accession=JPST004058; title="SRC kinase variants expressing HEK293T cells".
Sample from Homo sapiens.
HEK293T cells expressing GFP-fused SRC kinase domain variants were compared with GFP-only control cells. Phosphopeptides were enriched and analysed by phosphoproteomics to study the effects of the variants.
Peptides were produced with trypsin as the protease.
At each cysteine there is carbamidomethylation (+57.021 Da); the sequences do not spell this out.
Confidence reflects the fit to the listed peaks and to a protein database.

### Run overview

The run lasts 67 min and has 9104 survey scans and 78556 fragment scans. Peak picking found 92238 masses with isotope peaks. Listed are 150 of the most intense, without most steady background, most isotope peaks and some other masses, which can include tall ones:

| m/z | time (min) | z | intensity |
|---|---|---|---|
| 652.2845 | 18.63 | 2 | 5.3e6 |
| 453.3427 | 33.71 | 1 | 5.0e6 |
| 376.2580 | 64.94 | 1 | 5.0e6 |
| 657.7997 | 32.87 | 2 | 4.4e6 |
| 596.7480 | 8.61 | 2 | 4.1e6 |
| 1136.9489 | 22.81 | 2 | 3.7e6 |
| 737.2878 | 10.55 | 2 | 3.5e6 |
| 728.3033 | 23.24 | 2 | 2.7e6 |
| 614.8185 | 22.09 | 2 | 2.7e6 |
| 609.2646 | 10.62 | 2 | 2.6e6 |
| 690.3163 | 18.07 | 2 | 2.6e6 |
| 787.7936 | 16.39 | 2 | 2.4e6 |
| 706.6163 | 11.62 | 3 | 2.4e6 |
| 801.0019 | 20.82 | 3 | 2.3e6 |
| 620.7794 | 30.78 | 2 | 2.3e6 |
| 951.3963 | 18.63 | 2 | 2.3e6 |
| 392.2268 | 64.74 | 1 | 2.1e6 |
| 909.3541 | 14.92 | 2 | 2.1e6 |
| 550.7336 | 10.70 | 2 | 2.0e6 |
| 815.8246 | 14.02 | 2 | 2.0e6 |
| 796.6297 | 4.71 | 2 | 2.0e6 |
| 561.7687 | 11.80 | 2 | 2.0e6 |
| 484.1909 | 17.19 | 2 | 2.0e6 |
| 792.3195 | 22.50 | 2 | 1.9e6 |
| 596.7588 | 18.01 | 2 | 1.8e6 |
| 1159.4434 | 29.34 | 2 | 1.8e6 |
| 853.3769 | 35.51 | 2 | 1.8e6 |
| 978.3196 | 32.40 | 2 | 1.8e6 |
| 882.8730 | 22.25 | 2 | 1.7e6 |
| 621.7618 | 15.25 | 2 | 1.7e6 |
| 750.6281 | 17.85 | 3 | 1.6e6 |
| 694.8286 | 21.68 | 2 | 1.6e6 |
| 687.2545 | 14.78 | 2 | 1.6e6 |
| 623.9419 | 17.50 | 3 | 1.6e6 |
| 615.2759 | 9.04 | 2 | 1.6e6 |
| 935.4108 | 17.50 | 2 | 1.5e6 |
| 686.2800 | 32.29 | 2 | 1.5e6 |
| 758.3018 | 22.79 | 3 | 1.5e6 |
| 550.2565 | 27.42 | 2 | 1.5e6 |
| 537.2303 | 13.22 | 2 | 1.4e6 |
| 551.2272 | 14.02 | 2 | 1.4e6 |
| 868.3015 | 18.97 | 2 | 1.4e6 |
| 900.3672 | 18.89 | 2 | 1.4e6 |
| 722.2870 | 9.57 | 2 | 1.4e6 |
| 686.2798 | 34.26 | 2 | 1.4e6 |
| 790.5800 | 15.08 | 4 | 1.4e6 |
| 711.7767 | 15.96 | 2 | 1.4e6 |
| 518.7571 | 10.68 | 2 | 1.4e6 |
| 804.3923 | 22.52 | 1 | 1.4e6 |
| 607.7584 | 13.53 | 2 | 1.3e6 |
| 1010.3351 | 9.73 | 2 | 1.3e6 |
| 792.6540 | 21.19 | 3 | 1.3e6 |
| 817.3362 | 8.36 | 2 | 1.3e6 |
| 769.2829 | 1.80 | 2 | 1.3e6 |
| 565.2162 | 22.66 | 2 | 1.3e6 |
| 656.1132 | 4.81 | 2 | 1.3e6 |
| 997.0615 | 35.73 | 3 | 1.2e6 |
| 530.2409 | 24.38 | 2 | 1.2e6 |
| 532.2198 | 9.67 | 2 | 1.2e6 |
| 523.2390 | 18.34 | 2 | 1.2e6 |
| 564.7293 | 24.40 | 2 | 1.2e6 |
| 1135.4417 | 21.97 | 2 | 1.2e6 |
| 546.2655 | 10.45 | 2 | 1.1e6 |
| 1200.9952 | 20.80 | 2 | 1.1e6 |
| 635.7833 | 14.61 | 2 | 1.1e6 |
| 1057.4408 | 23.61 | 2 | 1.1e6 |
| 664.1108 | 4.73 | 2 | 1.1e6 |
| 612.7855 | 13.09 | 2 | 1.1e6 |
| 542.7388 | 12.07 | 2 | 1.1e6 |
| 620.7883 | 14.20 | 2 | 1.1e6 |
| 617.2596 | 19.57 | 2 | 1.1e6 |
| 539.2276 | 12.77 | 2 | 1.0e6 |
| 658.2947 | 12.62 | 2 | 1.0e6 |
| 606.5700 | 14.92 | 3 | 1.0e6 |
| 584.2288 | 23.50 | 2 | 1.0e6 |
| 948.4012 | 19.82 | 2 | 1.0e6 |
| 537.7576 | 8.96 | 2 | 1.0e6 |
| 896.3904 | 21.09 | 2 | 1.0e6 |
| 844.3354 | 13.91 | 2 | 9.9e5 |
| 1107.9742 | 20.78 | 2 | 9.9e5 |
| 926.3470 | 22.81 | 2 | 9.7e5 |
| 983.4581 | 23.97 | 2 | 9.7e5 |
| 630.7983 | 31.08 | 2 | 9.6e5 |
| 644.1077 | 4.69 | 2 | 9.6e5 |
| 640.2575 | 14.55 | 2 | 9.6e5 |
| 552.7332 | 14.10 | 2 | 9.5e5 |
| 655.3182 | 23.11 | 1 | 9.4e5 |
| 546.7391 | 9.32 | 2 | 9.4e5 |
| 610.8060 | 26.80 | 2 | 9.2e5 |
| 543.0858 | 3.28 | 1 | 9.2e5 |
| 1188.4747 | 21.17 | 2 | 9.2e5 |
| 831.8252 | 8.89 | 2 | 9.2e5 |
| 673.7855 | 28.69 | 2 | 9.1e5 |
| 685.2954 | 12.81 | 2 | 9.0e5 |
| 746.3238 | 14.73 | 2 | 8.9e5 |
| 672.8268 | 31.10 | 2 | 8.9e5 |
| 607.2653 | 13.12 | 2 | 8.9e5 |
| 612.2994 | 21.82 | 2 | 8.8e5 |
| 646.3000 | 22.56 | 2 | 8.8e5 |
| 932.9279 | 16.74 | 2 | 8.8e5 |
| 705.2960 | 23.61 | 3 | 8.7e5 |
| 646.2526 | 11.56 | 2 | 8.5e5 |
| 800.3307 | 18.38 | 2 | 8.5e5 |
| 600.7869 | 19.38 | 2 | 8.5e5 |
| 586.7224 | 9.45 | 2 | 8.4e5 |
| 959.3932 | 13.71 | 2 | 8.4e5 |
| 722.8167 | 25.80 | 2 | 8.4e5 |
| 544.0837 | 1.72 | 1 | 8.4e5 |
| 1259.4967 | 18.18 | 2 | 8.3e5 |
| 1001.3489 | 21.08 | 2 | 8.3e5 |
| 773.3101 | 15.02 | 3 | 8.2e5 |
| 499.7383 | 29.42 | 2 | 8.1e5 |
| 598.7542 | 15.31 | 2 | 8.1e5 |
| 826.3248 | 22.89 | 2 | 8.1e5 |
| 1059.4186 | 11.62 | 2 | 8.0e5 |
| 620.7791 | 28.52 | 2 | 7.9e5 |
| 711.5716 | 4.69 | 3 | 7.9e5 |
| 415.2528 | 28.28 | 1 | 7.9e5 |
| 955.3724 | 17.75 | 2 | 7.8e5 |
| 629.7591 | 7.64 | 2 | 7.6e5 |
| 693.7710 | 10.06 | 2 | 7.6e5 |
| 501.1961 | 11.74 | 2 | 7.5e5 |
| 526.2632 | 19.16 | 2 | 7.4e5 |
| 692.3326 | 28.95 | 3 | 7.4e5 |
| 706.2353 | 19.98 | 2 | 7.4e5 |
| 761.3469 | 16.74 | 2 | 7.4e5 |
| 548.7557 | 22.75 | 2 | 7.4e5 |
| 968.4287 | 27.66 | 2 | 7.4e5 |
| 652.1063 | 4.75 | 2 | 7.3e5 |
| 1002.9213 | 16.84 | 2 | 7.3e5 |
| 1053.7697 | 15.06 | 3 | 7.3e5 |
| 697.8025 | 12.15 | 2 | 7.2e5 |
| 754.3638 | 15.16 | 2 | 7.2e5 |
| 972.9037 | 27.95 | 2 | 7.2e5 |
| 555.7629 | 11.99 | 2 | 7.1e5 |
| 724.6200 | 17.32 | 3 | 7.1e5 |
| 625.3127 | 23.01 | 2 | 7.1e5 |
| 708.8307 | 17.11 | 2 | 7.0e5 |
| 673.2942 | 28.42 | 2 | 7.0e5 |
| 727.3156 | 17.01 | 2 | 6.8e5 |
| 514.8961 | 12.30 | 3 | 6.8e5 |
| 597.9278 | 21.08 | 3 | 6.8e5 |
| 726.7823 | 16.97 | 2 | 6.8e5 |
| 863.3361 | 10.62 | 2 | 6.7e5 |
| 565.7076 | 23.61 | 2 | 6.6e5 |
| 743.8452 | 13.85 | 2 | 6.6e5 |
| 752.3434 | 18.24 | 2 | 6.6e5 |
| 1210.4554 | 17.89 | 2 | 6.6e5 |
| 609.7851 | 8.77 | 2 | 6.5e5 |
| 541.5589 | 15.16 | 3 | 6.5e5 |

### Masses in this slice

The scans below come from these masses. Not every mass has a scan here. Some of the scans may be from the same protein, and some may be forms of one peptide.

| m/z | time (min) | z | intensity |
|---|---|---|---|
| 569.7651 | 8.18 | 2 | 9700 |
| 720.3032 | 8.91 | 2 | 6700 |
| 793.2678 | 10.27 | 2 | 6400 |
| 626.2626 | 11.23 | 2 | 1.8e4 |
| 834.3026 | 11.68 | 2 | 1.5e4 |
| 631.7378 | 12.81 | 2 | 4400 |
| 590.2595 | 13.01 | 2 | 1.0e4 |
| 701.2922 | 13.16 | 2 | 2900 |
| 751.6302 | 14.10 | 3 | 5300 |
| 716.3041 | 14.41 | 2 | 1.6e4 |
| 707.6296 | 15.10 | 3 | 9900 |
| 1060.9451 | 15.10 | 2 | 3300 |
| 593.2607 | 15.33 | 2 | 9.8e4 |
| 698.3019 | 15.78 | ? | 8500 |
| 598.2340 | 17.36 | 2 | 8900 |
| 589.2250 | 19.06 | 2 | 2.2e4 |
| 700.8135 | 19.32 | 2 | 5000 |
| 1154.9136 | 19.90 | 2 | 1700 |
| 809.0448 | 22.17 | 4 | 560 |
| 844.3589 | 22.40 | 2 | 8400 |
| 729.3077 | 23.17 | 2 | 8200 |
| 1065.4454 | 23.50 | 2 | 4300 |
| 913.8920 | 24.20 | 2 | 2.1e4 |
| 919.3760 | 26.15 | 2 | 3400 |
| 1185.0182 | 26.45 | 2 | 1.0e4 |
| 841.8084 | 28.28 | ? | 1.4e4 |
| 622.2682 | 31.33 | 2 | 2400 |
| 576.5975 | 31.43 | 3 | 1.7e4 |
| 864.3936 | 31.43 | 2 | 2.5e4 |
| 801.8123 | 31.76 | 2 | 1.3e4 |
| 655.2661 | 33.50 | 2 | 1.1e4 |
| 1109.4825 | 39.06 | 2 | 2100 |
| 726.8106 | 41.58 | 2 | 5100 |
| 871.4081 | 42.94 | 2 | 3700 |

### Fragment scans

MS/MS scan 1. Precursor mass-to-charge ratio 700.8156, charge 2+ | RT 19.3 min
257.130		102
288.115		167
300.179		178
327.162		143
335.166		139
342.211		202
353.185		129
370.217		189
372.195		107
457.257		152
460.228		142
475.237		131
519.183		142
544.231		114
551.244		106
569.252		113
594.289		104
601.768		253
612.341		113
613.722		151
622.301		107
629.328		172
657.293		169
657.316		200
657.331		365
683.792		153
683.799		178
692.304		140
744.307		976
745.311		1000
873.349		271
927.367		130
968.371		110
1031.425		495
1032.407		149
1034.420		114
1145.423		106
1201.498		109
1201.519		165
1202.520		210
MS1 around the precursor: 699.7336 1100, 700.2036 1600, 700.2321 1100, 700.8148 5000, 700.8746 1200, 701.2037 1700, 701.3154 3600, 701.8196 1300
Candidates:
1. AQGISAEPQTY(+79.97)R | strong
Fragment assignments: [(744.31, "y5"), (873.35, "y6 +E"), (1031.43, "y8 +SA"), (1201.52, "y10 +GI"), (657.32, "b7"), (927.37, "y7-NH3"), (353.19, "b4-NH3"), (629.33, "a7"), (692.30, "prec-NH3 2+"), (1202.52, "y10 isotope")]

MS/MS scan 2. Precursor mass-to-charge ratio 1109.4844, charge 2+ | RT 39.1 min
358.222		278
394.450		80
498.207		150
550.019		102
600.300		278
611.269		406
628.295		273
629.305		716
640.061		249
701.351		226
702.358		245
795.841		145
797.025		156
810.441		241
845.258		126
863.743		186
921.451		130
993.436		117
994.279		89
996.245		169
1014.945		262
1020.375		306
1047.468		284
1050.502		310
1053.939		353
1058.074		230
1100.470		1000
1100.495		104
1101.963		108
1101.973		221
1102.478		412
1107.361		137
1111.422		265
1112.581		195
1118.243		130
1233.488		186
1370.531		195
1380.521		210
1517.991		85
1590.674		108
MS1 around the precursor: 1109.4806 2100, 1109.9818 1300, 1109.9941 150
Candidates:
1. QQEELPIY(+79.97)SSDFEDVPNK | very weak
2. QQEELPIYSS(+79.97)DFEDVPNK | very weak
3. QQEELPIYS(+79.97)SDFEDVPNK | very weak
Positional isomers that this scan does not fully resolve.
Fragment assignments under the best match: [(701.35, "y6"), (1380.52, "y11"), (1590.67, "y13 +PI"), (795.84, "y13 2+"), (628.30, "b5"), (1370.53, "b11"), (611.27, "b5-NH3"), (600.30, "a5"), (1100.47, "prec-H2O 2+")]

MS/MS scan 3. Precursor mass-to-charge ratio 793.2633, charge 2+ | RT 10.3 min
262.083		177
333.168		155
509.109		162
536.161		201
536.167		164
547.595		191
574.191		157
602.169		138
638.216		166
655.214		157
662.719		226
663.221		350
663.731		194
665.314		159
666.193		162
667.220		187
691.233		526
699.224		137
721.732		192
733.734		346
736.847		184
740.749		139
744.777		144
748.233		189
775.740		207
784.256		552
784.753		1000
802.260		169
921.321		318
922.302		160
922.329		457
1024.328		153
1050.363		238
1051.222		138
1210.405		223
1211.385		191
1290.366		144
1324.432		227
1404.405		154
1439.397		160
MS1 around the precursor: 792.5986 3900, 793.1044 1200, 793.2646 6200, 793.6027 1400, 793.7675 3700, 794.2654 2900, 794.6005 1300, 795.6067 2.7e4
Candidates:
1. TCNCETEDY(+79.97)GEK | very strong
Fragment assignments: [(691.23, "y5"), (921.32, "y7 +TE"), (1050.36, "y8 +E"), (1210.41, "y9 +C"), (1324.43, "y10 +N"), (662.72, "y10 2+"), (262.08, "b2 +TC"), (536.16, "b4 +NC"), (1439.40, "b11"), (802.26, "y6-H2O"), (733.73, "y11-H2O 2+"), (748.23, "b6-H2O"), (784.26, "prec-H2O 2+"), (784.75, "prec-NH3 2+"), (663.22, "y10 2+ isotope")]

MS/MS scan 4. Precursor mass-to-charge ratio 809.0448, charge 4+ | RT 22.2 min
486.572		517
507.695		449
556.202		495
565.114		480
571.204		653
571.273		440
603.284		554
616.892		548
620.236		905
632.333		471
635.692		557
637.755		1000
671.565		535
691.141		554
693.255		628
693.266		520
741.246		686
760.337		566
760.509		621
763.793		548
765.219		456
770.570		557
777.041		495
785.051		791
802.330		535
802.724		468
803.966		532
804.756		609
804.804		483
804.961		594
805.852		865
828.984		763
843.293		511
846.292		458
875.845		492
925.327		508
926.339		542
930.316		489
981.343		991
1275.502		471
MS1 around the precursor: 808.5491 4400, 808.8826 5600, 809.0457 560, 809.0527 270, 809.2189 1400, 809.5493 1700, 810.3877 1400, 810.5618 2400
Candidates:
1. DDDHGLMEESQQY(+79.97)CGSSEEDHGNQGNSK | weak
Fragment assignments: [(616.89, "y16 3+"), (693.27, "b12 2+"), (556.20, "b10-H2O 2+"), (620.24, "b11-H2O 2+"), (804.80, "prec-NH3 4+")]

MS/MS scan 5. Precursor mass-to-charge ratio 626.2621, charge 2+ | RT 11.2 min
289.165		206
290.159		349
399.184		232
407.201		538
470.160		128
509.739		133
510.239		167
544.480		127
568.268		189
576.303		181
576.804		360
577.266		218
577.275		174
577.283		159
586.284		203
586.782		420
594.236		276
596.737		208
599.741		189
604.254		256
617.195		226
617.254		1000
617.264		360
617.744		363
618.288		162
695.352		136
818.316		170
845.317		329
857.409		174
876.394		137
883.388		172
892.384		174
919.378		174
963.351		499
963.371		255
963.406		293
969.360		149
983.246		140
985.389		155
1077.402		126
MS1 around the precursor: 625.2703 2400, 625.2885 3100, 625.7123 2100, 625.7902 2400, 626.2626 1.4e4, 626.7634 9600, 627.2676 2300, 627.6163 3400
Candidates:
1. YSRPY(+79.97)TDNR | strong
Fragment assignments: [(289.17, "y2 +NR"), (845.32, "y6"), (407.20, "b3 +YSR"), (963.35, "b7"), (1077.40, "b8 +N"), (577.28, "prec-H3PO4 2+"), (617.25, "prec-H2O 2+"), (617.74, "prec-NH3 2+")]

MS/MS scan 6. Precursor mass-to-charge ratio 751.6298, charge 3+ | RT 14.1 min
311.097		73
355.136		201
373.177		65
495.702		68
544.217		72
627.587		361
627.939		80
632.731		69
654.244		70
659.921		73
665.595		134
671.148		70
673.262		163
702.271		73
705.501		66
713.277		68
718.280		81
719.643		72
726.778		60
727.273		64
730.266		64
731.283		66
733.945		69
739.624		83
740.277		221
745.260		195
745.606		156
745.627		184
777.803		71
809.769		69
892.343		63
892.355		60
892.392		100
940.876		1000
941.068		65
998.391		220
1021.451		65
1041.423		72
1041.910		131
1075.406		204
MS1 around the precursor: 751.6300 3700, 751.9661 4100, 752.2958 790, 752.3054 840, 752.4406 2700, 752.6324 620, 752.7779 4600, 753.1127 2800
Candidates:
1. NGSNPETTTSGGCHS(+79.97)PEDTPK | moderate
2. NGSNPETTTSGGCHSPEDT(+79.97)PK | very weak
Positional isomers that this scan does not fully resolve.
Fragment assignments under the best match: [(495.70, "y8 2+"), (632.73, "y11 2+ +GGC"), (726.78, "y13 2+ +TS"), (892.34, "y16 2+ +ETT"), (940.88, "y17 2+ +P"), (665.60, "y18 3+ +N"), (1041.42, "y19 2+ +S"), (355.14, "b4-H2O"), (745.63, "prec-H2O 3+"), (727.27, "y13 2+ isotope")]

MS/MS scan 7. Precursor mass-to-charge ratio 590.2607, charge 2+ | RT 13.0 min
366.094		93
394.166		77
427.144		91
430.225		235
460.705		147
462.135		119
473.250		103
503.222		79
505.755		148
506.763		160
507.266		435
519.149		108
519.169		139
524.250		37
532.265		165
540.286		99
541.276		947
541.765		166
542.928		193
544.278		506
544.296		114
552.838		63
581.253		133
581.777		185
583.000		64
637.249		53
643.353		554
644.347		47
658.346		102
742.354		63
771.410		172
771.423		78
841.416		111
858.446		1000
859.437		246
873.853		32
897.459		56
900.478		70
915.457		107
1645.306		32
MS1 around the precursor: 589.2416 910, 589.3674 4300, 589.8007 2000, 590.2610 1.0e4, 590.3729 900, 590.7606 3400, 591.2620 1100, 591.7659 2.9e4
Candidates:
1. S(+79.97)PGSQVASNPR | very strong
Fragment assignments: [(473.25, "y4"), (544.28, "y5 +A"), (643.35, "y6 +V"), (771.41, "y7 +Q"), (858.45, "y8 +S"), (915.46, "y9 +G"), (506.76, "y10 2+ +P"), (841.42, "y8-NH3"), (897.46, "y9-H2O"), (519.17, "b5-H2O"), (541.28, "prec-H3PO4 2+"), (581.25, "prec-H2O 2+")]

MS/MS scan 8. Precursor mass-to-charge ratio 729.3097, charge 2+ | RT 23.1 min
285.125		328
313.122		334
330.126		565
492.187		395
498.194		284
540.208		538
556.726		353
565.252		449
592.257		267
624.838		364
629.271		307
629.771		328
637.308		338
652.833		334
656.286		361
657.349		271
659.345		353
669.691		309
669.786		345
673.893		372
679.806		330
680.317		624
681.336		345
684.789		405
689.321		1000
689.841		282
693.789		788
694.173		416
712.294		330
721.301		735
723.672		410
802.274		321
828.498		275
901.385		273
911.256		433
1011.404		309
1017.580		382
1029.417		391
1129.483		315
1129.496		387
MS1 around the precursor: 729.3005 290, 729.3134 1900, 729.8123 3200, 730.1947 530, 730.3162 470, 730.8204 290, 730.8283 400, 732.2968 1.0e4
Candidates:
1. AEEVEYYY(+79.97)RR | moderate
2. AEEVEYY(+79.97)YRR | very weak
3. AEEVEY(+79.97)YYRR | very weak
Positional isomers that this scan does not fully resolve.
Fragment assignments under the best match: [(1029.42, "y6"), (629.27, "y8 2+ +EV"), (693.79, "y9 2+ +E"), (330.13, "b3 +AEE"), (721.30, "b6 +VEY"), (1011.40, "y6-H2O"), (684.79, "y9-H2O 2+"), (680.32, "prec-H3PO4 2+"), (629.77, "y8 2+ isotope")]

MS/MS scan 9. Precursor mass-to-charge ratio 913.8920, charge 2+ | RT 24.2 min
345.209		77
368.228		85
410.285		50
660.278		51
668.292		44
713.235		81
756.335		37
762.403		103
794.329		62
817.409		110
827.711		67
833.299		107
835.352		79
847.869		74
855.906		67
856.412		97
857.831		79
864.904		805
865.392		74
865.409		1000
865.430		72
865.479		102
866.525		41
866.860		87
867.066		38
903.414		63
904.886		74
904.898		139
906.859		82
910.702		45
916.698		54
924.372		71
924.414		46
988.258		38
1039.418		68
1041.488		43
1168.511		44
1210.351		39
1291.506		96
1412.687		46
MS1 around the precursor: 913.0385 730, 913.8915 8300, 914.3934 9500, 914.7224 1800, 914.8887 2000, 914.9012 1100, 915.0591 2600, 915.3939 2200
Candidates:
1. RVS(+79.97)ISEGDDKIEY(+79.97)R | weak
2. RVSIS(+79.97)EGDDKIEY(+79.97)R | very weak
Positional isomers that this scan does not fully resolve.
Fragment assignments under the best match: [(660.28, "y4"), (903.41, "y6 +DK"), (1291.51, "y10"), (924.37, "b8"), (1039.42, "b9 +D"), (864.90, "prec-H3PO4 2+"), (904.89, "prec-H2O 2+"), (865.41, "prec-H3PO4 2+ isotope")]

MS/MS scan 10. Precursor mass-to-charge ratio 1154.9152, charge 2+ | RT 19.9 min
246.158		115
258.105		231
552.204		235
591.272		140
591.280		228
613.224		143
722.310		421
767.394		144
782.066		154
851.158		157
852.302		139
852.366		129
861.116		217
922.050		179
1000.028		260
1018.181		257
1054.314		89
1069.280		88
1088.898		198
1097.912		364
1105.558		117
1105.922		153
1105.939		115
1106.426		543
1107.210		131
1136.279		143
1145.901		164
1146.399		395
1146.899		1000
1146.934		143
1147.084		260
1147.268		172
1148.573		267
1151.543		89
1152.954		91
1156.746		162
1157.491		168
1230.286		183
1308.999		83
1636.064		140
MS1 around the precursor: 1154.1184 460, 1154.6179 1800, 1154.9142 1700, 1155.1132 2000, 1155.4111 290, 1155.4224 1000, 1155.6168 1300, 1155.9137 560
Candidates:
1. QEEM(+15.99)NS(+79.97)QQEEEEMETDAR | weak
Fragment assignments: [(246.16, "y2 +AR"), (591.27, "y5 +ETD"), (722.31, "y6 +M"), (258.11, "b2 +QE"), (1054.31, "b8-NH3"), (1105.92, "prec-H3PO4 2+"), (1145.90, "prec-H2O 2+"), (1146.40, "prec-NH3 2+"), (1146.90, "prec-NH3 2+ isotope")]

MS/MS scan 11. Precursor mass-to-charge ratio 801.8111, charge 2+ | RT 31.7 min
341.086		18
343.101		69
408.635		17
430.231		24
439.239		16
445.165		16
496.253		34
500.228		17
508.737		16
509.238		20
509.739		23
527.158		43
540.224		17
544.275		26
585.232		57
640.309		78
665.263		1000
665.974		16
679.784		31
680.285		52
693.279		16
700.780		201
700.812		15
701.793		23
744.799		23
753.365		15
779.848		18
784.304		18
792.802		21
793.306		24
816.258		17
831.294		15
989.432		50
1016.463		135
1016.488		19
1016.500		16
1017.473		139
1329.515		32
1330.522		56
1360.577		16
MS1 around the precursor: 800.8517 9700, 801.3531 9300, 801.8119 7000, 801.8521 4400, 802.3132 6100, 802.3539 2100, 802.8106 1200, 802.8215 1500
Candidates:
1. DSAPY(+79.97)GEYGSWYK | strong
Fragment assignments: [(496.25, "y3 +WYK"), (640.31, "y5 +GS"), (989.43, "y8 +GEY"), (1329.52, "y10 +PY(+79.97)"), (665.26, "y10 2+"), (700.78, "y11 2+ +A"), (792.80, "prec-H2O 2+"), (793.31, "prec-NH3 2+"), (341.09, "internal PY(+79.97)")]

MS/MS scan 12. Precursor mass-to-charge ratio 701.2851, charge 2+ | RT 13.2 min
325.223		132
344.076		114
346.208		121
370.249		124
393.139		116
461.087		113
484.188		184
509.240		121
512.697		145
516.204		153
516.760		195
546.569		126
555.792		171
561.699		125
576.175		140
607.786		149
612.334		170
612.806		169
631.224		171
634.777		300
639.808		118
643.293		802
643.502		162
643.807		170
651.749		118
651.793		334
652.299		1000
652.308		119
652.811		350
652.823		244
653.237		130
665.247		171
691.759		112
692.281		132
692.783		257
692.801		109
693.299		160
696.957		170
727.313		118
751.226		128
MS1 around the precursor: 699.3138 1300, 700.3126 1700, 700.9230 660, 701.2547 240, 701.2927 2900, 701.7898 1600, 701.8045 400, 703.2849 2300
Candidates:
1. KLSS(+79.97)ETY(+79.97)SQAK | very weak
2. KLS(+79.97)SETY(+79.97)SQAK | very weak
3. KLSSETY(+79.97)S(+79.97)QAK | very weak
4. KLSS(+79.97)ETYS(+79.97)QAK | very weak
Positional isomers that this scan does not fully resolve.
Fragment assignments under the best match: [(346.21, "y3 +QAK"), (652.30, "prec-H3PO4 2+"), (692.28, "prec-H2O 2+"), (692.78, "prec-NH3 2+")]

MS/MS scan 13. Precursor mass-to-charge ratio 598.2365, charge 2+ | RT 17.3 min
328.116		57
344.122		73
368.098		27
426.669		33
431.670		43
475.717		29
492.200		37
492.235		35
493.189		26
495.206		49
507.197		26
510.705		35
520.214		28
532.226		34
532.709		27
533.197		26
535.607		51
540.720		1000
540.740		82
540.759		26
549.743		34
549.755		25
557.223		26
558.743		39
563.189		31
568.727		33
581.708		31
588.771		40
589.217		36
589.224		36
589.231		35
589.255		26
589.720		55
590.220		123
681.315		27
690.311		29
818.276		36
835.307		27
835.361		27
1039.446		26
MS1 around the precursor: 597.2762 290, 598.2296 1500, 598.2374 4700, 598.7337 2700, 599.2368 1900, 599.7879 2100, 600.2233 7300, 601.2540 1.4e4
Candidates:
1. DPMYDRY(+79.97)R | strong
Fragment assignments: [(426.67, "y5 2+"), (492.20, "y6 2+ +M"), (540.72, "y7 2+ +P"), (344.12, "b3 +DPM"), (507.20, "b4 +Y"), (557.22, "y3-NH3"), (835.31, "y5-NH3"), (589.23, "prec-H2O 2+"), (589.72, "prec-NH3 2+")]

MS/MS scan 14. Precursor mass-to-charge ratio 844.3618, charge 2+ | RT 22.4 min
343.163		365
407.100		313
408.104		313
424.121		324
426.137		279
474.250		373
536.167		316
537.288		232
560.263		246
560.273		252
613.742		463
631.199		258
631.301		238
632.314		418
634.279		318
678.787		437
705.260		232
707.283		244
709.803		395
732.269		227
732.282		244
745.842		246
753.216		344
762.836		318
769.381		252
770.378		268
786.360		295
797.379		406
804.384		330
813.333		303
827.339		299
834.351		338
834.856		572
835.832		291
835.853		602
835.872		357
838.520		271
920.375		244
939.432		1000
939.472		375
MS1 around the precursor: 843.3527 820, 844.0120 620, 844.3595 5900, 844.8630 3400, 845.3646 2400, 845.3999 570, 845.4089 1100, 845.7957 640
Candidates:
1. YYQT(+79.97)IGNHASYYK | weak
2. YY(+79.97)QTIGNHASYYK | very weak
Positional isomers that this scan does not fully resolve.
Fragment assignments under the best match: [(560.27, "y4"), (631.30, "y5 +A"), (939.43, "y8 +GNH"), (762.84, "y12 2+"), (632.31, "y11-H3PO4 2+"), (732.27, "b5-NH3"), (835.85, "prec-NH3 2+")]

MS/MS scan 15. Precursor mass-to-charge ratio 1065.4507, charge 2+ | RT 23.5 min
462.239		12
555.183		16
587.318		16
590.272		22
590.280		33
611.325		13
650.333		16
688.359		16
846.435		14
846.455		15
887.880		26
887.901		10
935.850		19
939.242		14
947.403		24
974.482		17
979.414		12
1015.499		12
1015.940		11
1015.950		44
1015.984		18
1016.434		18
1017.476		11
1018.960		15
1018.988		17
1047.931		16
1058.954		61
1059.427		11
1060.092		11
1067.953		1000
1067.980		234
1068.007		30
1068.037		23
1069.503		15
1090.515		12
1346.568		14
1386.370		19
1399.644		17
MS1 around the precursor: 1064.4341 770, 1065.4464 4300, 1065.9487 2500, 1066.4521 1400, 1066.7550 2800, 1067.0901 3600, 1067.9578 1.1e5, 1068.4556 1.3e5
Candidates:
1. DGS(+79.97)KSEDELDQASTPTDVR | weak
2. DGSKS(+79.97)EDELDQASTPTDVR | weak
Positional isomers that this scan does not fully resolve.
Fragment assignments under the best match: [(587.32, "y5"), (688.36, "y6 +T"), (846.44, "y8 +AS"), (974.48, "y9 +Q"), (979.41, "y17 2+"), (555.18, "b5")]

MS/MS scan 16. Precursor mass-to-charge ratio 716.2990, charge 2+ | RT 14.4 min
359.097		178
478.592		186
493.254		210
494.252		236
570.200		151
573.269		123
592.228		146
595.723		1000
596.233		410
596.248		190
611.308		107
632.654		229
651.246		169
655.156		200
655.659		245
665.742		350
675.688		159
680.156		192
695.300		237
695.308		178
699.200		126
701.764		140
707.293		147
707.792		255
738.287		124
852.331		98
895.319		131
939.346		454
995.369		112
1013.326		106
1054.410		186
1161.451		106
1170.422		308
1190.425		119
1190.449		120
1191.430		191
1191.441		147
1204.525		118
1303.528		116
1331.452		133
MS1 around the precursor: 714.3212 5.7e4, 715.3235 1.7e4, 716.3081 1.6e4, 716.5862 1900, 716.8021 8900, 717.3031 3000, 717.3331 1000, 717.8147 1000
Candidates:
1. IQHNSDY(+79.97)SYPK | moderate
2. IQHNSDYSY(+79.97)PK | very weak
Positional isomers that this scan does not fully resolve.
Fragment assignments under the best match: [(494.25, "y4"), (852.33, "y6 +DY(+79.97)"), (939.35, "y7 +S"), (1190.45, "y9 +HN"), (595.72, "y9 2+"), (493.25, "b4"), (695.31, "b6 +SD"), (651.25, "y10-NH3 2+"), (1170.42, "b9-H2O"), (707.29, "prec-H2O 2+"), (707.79, "prec-NH3 2+")]

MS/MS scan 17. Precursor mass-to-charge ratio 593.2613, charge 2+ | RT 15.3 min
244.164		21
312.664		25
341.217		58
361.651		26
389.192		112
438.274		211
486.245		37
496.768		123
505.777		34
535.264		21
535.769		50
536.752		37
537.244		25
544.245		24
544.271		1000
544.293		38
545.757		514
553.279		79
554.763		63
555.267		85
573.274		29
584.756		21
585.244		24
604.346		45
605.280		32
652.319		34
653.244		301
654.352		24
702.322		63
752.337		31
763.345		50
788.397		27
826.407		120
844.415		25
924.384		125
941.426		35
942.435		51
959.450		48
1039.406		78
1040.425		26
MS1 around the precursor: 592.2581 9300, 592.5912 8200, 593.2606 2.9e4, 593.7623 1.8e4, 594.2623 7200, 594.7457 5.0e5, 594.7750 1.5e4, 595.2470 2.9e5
Candidates:
1. RVS(+79.97)ISEGDDK | very strong
Fragment assignments: [(763.35, "y7"), (752.34, "b6"), (924.38, "b8 +GD"), (1039.41, "b9 +D"), (438.27, "b4-H3PO4"), (605.28, "b5-H2O"), (654.35, "b6-H3PO4"), (826.41, "b8-H3PO4"), (941.43, "b9-H3PO4"), (544.27, "prec-H3PO4 2+"), (584.76, "prec-NH3 2+")]

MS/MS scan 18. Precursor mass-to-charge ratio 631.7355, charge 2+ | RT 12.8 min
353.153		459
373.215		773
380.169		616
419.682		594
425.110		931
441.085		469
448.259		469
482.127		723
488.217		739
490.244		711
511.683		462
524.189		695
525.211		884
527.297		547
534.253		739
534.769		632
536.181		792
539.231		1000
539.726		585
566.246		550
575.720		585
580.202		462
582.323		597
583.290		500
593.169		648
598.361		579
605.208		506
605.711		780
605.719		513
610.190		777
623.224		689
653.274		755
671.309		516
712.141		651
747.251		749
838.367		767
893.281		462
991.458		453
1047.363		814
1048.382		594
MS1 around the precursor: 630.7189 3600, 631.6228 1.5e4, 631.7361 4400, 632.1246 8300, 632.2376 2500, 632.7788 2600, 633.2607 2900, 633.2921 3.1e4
Candidates:
1. SQHYHQGYY(+79.97) | moderate
2. SQHYHQGY(+79.97)Y | very weak
Positional isomers that this scan does not fully resolve.
Fragment assignments under the best match: [(425.11, "y2 +YY(+79.97)"), (482.13, "y3 +G"), (610.19, "y4 +Q"), (747.25, "y5 +H"), (1047.36, "y7 +HY"), (524.19, "y7 2+"), (353.15, "b3 +SQH"), (653.27, "b5 +YH"), (838.37, "b7 +QG"), (419.68, "b7 2+"), (593.17, "y4-NH3"), (893.28, "y6-NH3"), (623.22, "prec-NH3 2+"), (566.25, "internal QHYH")]

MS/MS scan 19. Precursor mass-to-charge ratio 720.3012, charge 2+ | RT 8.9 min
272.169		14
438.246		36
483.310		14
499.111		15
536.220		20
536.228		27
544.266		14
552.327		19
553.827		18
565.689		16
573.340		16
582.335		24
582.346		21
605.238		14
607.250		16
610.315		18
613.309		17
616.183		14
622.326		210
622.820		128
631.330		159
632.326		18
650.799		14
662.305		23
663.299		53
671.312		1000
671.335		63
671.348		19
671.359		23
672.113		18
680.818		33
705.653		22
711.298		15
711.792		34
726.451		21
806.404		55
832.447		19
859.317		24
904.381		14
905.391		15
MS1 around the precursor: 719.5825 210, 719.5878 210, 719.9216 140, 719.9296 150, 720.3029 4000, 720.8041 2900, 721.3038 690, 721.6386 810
Candidates:
1. (+42.01)-MAEDVSSAAPS(+79.97)PR | strong
Fragment assignments: [(272.17, "y2 +PR"), (536.22, "y4 +PS(+79.97)"), (607.25, "y5 +A"), (904.38, "b9"), (438.25, "y4-H3PO4"), (671.31, "prec-H3PO4 2+"), (711.30, "prec-H2O 2+"), (711.79, "prec-NH3 2+"), (905.39, "b9 isotope")]

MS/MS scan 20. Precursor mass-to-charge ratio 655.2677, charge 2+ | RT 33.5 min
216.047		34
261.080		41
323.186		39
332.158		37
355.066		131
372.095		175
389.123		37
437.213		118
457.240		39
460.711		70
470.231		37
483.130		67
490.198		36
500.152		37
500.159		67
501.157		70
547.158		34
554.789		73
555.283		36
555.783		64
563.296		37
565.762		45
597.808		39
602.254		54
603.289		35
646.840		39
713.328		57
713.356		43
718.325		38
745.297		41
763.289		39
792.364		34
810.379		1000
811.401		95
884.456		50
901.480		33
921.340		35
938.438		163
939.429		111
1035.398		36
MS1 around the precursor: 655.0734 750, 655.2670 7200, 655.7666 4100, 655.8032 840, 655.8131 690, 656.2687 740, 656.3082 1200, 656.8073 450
Candidates:
1. Y(+79.97)QQPFEDFR | very strong
Fragment assignments: [(437.21, "y3 +DFR"), (713.33, "y5 +FE"), (810.38, "y6 +P"), (938.44, "y7 +Q"), (372.10, "b2 +Y(+79.97)Q"), (500.15, "b3 +Q"), (792.36, "y6-H2O"), (460.71, "y7-H2O 2+"), (355.07, "b2-NH3"), (483.13, "b3-NH3")]

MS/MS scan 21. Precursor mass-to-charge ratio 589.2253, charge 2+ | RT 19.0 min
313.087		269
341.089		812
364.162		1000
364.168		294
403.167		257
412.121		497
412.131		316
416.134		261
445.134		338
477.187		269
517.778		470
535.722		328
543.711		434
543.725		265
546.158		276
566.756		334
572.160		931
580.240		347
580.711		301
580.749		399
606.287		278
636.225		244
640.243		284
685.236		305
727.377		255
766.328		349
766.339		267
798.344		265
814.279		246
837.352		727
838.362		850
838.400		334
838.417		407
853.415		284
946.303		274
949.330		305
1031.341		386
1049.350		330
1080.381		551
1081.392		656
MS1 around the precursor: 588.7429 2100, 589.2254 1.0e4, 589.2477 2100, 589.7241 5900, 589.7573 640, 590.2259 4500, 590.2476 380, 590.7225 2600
Candidates:
1. PY(+79.97)ACLECGK | strong
Fragment assignments: [(364.17, "y3 +CGK"), (606.29, "y5 +LE"), (766.33, "y6 +C"), (837.35, "y7 +A"), (1080.38, "y8 +Y(+79.97)"), (341.09, "b2 +PY(+79.97)"), (412.13, "b3 +A"), (572.16, "b4 +C"), (685.24, "b5 +L"), (814.28, "b6 +E"), (1031.34, "b8 +CG"), (580.71, "prec-NH3 2+"), (1081.39, "y8 isotope")]

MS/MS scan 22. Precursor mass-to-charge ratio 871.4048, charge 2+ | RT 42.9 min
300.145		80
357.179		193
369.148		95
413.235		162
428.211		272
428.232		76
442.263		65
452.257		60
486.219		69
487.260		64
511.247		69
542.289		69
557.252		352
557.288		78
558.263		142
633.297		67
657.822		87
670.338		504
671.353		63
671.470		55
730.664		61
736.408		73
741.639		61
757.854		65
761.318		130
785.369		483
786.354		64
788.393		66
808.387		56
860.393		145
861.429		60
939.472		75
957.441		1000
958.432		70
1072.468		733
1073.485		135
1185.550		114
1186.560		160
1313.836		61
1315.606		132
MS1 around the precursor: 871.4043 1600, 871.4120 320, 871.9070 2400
Candidates:
1. GAVEAELDPVEY(+79.97)TLR | very strong
Fragment assignments: [(761.32, "y5"), (860.39, "y6 +V"), (957.44, "y7 +P"), (1072.47, "y8 +D"), (1185.55, "y9 +L"), (757.85, "y12 2+ +EAE"), (357.18, "b4"), (428.21, "b5 +A"), (557.25, "b6 +E"), (670.34, "b7 +L"), (785.37, "b8 +D"), (1186.56, "y9 isotope")]

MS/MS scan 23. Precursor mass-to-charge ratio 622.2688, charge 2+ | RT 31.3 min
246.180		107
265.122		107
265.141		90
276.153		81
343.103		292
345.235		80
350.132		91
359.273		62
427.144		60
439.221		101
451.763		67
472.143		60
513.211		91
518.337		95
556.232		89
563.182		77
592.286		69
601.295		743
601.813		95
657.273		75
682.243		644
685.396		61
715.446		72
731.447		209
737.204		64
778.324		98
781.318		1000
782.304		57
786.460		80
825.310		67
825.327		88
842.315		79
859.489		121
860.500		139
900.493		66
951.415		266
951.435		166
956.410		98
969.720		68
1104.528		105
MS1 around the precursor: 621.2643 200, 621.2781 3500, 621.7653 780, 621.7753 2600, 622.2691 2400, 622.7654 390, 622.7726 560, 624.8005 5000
Candidates:
1. EYGIVY(+79.97)YEK | moderate
2. EYGIVYY(+79.97)EK | very weak
Positional isomers that this scan does not fully resolve.
Fragment assignments under the best match: [(276.15, "y2 +EK"), (682.24, "y4 +Y(+79.97)Y"), (781.32, "y5 +V"), (951.42, "y7 +GI"), (350.13, "b3 +EYG")]

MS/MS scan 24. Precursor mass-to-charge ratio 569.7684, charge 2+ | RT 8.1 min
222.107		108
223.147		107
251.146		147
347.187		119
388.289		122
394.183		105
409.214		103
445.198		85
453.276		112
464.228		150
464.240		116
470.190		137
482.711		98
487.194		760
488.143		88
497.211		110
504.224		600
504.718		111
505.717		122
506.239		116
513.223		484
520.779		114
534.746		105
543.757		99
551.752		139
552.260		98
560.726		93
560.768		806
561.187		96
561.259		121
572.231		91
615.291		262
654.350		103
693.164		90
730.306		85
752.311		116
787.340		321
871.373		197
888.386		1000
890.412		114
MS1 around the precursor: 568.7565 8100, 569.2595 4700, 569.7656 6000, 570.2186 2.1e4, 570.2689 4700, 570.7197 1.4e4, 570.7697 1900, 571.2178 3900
Candidates:
1. IHTGDKPY(+79.97)K | strong
2. LHTGDKPY(+79.97)K | very weak
I/L variants: identical fragment masses.
Fragment assignments under the best match: [(487.19, "y3 +PY(+79.97)K"), (615.29, "y4 +K"), (730.31, "y5 +D"), (787.34, "y6 +G"), (888.39, "y7 +T"), (513.22, "y8 2+ +H"), (251.15, "b2 +IH"), (409.21, "b4 +TG"), (871.37, "y7-NH3"), (504.22, "y8-H2O 2+"), (504.72, "y8-NH3 2+"), (506.24, "b5-H2O"), (520.78, "prec-H3PO4 2+"), (560.77, "prec-H2O 2+"), (561.26, "prec-NH3 2+")]

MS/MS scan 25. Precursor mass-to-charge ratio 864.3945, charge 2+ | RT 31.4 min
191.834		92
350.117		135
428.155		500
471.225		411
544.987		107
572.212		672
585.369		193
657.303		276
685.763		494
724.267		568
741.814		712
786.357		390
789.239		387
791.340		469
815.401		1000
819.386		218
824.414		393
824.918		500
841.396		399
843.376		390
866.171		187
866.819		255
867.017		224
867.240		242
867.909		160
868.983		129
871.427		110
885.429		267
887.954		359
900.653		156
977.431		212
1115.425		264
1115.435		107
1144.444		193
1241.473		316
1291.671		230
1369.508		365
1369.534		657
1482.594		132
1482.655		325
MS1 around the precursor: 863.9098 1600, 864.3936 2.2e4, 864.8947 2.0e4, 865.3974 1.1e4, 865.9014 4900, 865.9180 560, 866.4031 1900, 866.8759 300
Candidates:
1. RGEAGWEGGY(+79.97)PEIVK | very strong
Fragment assignments: [(585.37, "y5"), (885.43, "y7 +GY(+79.97)"), (471.23, "b5"), (657.30, "b6 +W"), (786.36, "b7 +E"), (843.38, "b8 +G"), (572.21, "b10 2+ +GY(+79.97)"), (1369.51, "b12 +PE"), (1482.59, "b13 +I"), (741.81, "b13 2+"), (791.34, "b14 2+ +V"), (815.40, "prec-H3PO4 2+")]

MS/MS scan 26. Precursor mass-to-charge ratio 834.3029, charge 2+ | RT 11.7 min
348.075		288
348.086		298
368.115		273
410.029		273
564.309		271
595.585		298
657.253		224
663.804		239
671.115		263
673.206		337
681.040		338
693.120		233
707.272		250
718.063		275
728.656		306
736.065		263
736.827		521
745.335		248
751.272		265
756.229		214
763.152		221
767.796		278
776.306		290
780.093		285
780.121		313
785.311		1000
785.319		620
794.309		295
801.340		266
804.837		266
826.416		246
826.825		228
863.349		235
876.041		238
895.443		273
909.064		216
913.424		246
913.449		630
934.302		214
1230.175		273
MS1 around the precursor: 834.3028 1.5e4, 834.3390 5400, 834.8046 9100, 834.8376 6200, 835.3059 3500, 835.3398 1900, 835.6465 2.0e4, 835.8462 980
Candidates:
1. AS(+79.97)VRGSS(+79.97)EEDEDAR | very weak
2. ASVRGS(+79.97)S(+79.97)EEDEDAR | very weak
3. AS(+79.97)VRGS(+79.97)SEEDEDAR | very weak
Positional isomers that this scan does not fully resolve.
Fragment assignments under the best match: [(863.35, "y7"), (934.30, "b8"), (785.31, "prec-H3PO4 2+")]

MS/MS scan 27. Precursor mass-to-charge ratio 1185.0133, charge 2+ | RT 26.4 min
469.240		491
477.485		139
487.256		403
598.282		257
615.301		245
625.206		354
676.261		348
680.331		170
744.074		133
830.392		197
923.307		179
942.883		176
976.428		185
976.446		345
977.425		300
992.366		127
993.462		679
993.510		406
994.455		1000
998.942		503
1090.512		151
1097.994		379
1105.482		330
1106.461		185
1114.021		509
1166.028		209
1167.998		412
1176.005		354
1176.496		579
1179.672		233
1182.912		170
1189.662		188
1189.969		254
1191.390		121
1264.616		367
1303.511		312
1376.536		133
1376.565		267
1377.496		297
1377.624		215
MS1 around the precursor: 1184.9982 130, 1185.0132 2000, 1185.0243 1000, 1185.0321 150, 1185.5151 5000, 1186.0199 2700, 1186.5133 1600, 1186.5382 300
Candidates:
1. SSAQLQTNYPSSDNSLY(+79.97)TNAK | moderate
2. SSAQLQTNYPSSDNSLYT(+79.97)NAK | very weak
3. SSAQLQTNYPSSDNS(+79.97)LYTNAK | very weak
Positional isomers that this scan does not fully resolve.
Fragment assignments under the best match: [(676.26, "y5"), (1376.57, "y12"), (1097.99, "y19 2+"), (487.26, "b5"), (615.30, "b6 +Q"), (830.39, "b8 +TN"), (993.46, "b9 +Y"), (1090.51, "b10 +P"), (469.24, "b5-H2O"), (598.28, "b6-NH3"), (976.43, "b9-NH3"), (1176.01, "prec-H2O 2+"), (1176.50, "prec-NH3 2+")]

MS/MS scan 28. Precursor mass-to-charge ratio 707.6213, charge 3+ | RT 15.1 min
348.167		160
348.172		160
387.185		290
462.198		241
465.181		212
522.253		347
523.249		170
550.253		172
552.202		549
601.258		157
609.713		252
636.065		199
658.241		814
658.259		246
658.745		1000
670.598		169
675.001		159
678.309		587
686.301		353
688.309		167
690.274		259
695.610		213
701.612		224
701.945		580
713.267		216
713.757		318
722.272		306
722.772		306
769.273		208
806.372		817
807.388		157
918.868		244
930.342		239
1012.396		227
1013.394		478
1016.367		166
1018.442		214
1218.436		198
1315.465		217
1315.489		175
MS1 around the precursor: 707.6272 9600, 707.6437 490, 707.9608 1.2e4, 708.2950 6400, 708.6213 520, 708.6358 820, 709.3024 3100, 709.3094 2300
Candidates:
1. PSTTYQQPDSSY(+79.97)GACGGHK | very strong
Fragment assignments: [(686.30, "y7"), (1016.37, "y9 +SY(+79.97)"), (552.20, "y10 2+ +S"), (1218.44, "y11 +D"), (609.71, "y11 2+"), (1315.49, "y12 +P"), (658.24, "y12 2+"), (722.27, "y13 2+ +Q"), (1012.40, "y18 2+"), (387.19, "b4"), (550.25, "b5 +Y"), (678.31, "b6 +Q"), (806.37, "b7 +Q"), (1018.44, "b9 +PD"), (713.27, "y13-H2O 2+"), (713.76, "y13-NH3 2+"), (522.25, "a5"), (701.61, "prec-H2O 3+"), (701.95, "prec-NH3 3+"), (658.75, "y12 2+ isotope"), (722.77, "y13 2+ isotope")]

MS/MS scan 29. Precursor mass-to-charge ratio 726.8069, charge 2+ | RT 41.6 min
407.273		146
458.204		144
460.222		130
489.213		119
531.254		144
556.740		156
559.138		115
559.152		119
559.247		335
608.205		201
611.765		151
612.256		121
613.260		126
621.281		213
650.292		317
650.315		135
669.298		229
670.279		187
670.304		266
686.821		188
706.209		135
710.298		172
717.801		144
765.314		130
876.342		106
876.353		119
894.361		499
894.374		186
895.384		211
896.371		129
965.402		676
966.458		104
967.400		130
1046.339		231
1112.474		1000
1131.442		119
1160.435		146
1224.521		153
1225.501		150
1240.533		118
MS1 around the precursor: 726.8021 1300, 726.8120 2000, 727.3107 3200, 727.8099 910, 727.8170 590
Candidates:
1. DPQFAEDY(+79.97)IFK | very strong
Fragment assignments: [(407.27, "y3 +IFK"), (650.29, "y4 +Y(+79.97)"), (765.31, "y5 +D"), (894.36, "y6 +E"), (965.40, "y7 +A"), (1112.47, "y8 +F"), (556.74, "y8 2+"), (1240.53, "y9 +Q"), (669.30, "y10 2+ +P"), (559.25, "b5"), (1046.34, "b8 +EDY(+79.97)"), (876.35, "y6-H2O"), (611.77, "y9-H2O 2+"), (612.26, "y9-NH3 2+"), (670.28, "b6-H2O"), (531.25, "a5"), (717.80, "prec-H2O 2+")]

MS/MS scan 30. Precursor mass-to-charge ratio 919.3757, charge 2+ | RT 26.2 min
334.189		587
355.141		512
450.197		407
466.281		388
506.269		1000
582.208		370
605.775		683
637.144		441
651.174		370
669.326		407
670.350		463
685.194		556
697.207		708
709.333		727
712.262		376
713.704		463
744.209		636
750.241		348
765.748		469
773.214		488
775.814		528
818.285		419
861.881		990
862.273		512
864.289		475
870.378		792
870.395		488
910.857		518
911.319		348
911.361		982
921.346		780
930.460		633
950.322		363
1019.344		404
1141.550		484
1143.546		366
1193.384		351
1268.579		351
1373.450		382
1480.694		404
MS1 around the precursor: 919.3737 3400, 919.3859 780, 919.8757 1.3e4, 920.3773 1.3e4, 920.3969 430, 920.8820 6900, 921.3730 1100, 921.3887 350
Candidates:
1. ASENQS(+79.97)PSSSNYFSPR | strong
Fragment assignments: [(506.27, "y4"), (669.33, "y5 +Y"), (870.40, "y7 +SN"), (775.81, "y13 2+"), (697.21, "b6"), (605.78, "y11-H3PO4 2+"), (950.32, "b9-H2O"), (870.38, "prec-H3PO4 2+"), (910.86, "prec-NH3 2+"), (911.36, "prec-NH3 2+ isotope")]

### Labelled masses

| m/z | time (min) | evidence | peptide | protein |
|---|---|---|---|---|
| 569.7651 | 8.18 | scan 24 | IHTGDKPY(+79.97)K | ZNF81 (or a close relative) |
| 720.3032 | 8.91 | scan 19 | (+42.01)-MAEDVSSAAPS(+79.97)PR | TERF1 |
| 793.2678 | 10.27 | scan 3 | TCNCETEDY(+79.97)GEK | HNRNPU |
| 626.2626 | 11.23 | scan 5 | YSRPY(+79.97)TDNR | SETD2 |
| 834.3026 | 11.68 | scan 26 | AS(+79.97)VRGSS(+79.97)EEDEDAR (only a guess) | LEMD2, if the peptide is right |
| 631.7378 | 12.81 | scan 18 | SQHYHQGYY(+79.97) (site uncertain) | HNRNPU |
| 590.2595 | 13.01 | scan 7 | S(+79.97)PGSQVASNPR | XRN2 |
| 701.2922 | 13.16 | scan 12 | KLSS(+79.97)ETY(+79.97)SQAK (only a guess) | NSUN2, if the peptide is right |
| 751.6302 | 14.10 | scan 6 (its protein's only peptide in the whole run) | NGSNPETTTSGGCHS(+79.97)PEDTPK (site uncertain) | GOLGA2 (rests on one peptide) |
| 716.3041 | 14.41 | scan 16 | IQHNSDY(+79.97)SYPK (site uncertain) | TRAPPC8 |
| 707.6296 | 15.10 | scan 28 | PSTTYQQPDSSY(+79.97)GACGGHK | SETD2 |
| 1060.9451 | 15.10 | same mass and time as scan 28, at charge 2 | PSTTYQQPDSSY(+79.97)GACGGHK | SETD2 |
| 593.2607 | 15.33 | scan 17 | RVS(+79.97)ISEGDDK | FBL |
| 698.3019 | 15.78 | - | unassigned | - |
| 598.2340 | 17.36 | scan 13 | DPMYDRY(+79.97)R | NCOA5 |
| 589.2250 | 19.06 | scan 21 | PY(+79.97)ACLECGK | - |
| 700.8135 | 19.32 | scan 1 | AQGISAEPQTY(+79.97)R | PRKG1 |
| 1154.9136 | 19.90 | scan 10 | QEEM(+15.99)NS(+79.97)QQEEEEMETDAR (uncertain) | SF3B2, if the peptide is right |
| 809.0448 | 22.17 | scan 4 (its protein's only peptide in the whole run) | DDDHGLMEESQQY(+79.97)CGSSEEDHGNQGNSK (uncertain) | ZNF483, if the peptide is right (rests on one peptide) |
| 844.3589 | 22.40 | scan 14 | YYQT(+79.97)IGNHASYYK (site uncertain) | PSMD13 |
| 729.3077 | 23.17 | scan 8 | AEEVEYYY(+79.97)RR (site uncertain) | KLC2 |
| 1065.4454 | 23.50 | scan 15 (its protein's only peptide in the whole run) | DGS(+79.97)KSEDELDQASTPTDVR (site uncertain) | CCND2 (rests on one peptide) |
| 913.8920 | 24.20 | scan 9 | RVS(+79.97)ISEGDDKIEY(+79.97)R (site uncertain) | FBL |
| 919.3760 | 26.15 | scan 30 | ASENQS(+79.97)PSSSNYFSPR | ZBTB22 |
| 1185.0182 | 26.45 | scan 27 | SSAQLQTNYPSSDNSLY(+79.97)TNAK (site uncertain) | MAX (or a close relative) |
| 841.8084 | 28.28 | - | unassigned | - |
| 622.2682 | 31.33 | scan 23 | EYGIVY(+79.97)YEK (site uncertain) | PIK3C3 |
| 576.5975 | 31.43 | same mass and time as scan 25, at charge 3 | RGEAGWEGGY(+79.97)PEIVK | NSUN2 |
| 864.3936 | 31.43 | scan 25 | RGEAGWEGGY(+79.97)PEIVK | NSUN2 |
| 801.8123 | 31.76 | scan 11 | DSAPY(+79.97)GEYGSWYK | KLC2 |
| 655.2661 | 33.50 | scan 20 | Y(+79.97)QQPFEDFR | PLCG1 |
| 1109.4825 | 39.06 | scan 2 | QQEELPIY(+79.97)SSDFEDVPNK (only a guess) | SETD2, if the peptide is right |
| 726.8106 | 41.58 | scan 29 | DPQFAEDY(+79.97)IFK | XRN2 |
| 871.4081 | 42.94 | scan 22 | GAVEAELDPVEY(+79.97)TLR | POP7 |

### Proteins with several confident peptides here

- Scans 3 and 18: 2 peptides of Heterogeneous nuclear ribonucleoprotein U (HNRNPU, Q00839). These scans cover residues 388-399 and 817-825 of its 825 residues.
- Scans 5 and 28: 2 peptides of Histone-lysine N-methyltransferase SETD2 (SETD2, Q9BYW2). These scans cover residues 446-454 and 1267-1285 of its 2564 residues. Scan 2 may belong here too.
- Scans 7 and 29: 2 peptides of 5'-3' exoribonuclease 2 (XRN2, Q9H0D6). These scans cover residues 448-458 and 757-767 of its 950 residues.
- Scans 8 and 11: 2 peptides of Kinesin light chain 2 (KLC2, Q9H0B6). These scans cover residues 340-349 and 427-439 of its 622 residues.
- Scans 9 and 17: 2 peptides of rRNA 2'-O-methyltransferase fibrillarin (FBL, P22087). These scans cover residues 122-135 of its 321 residues.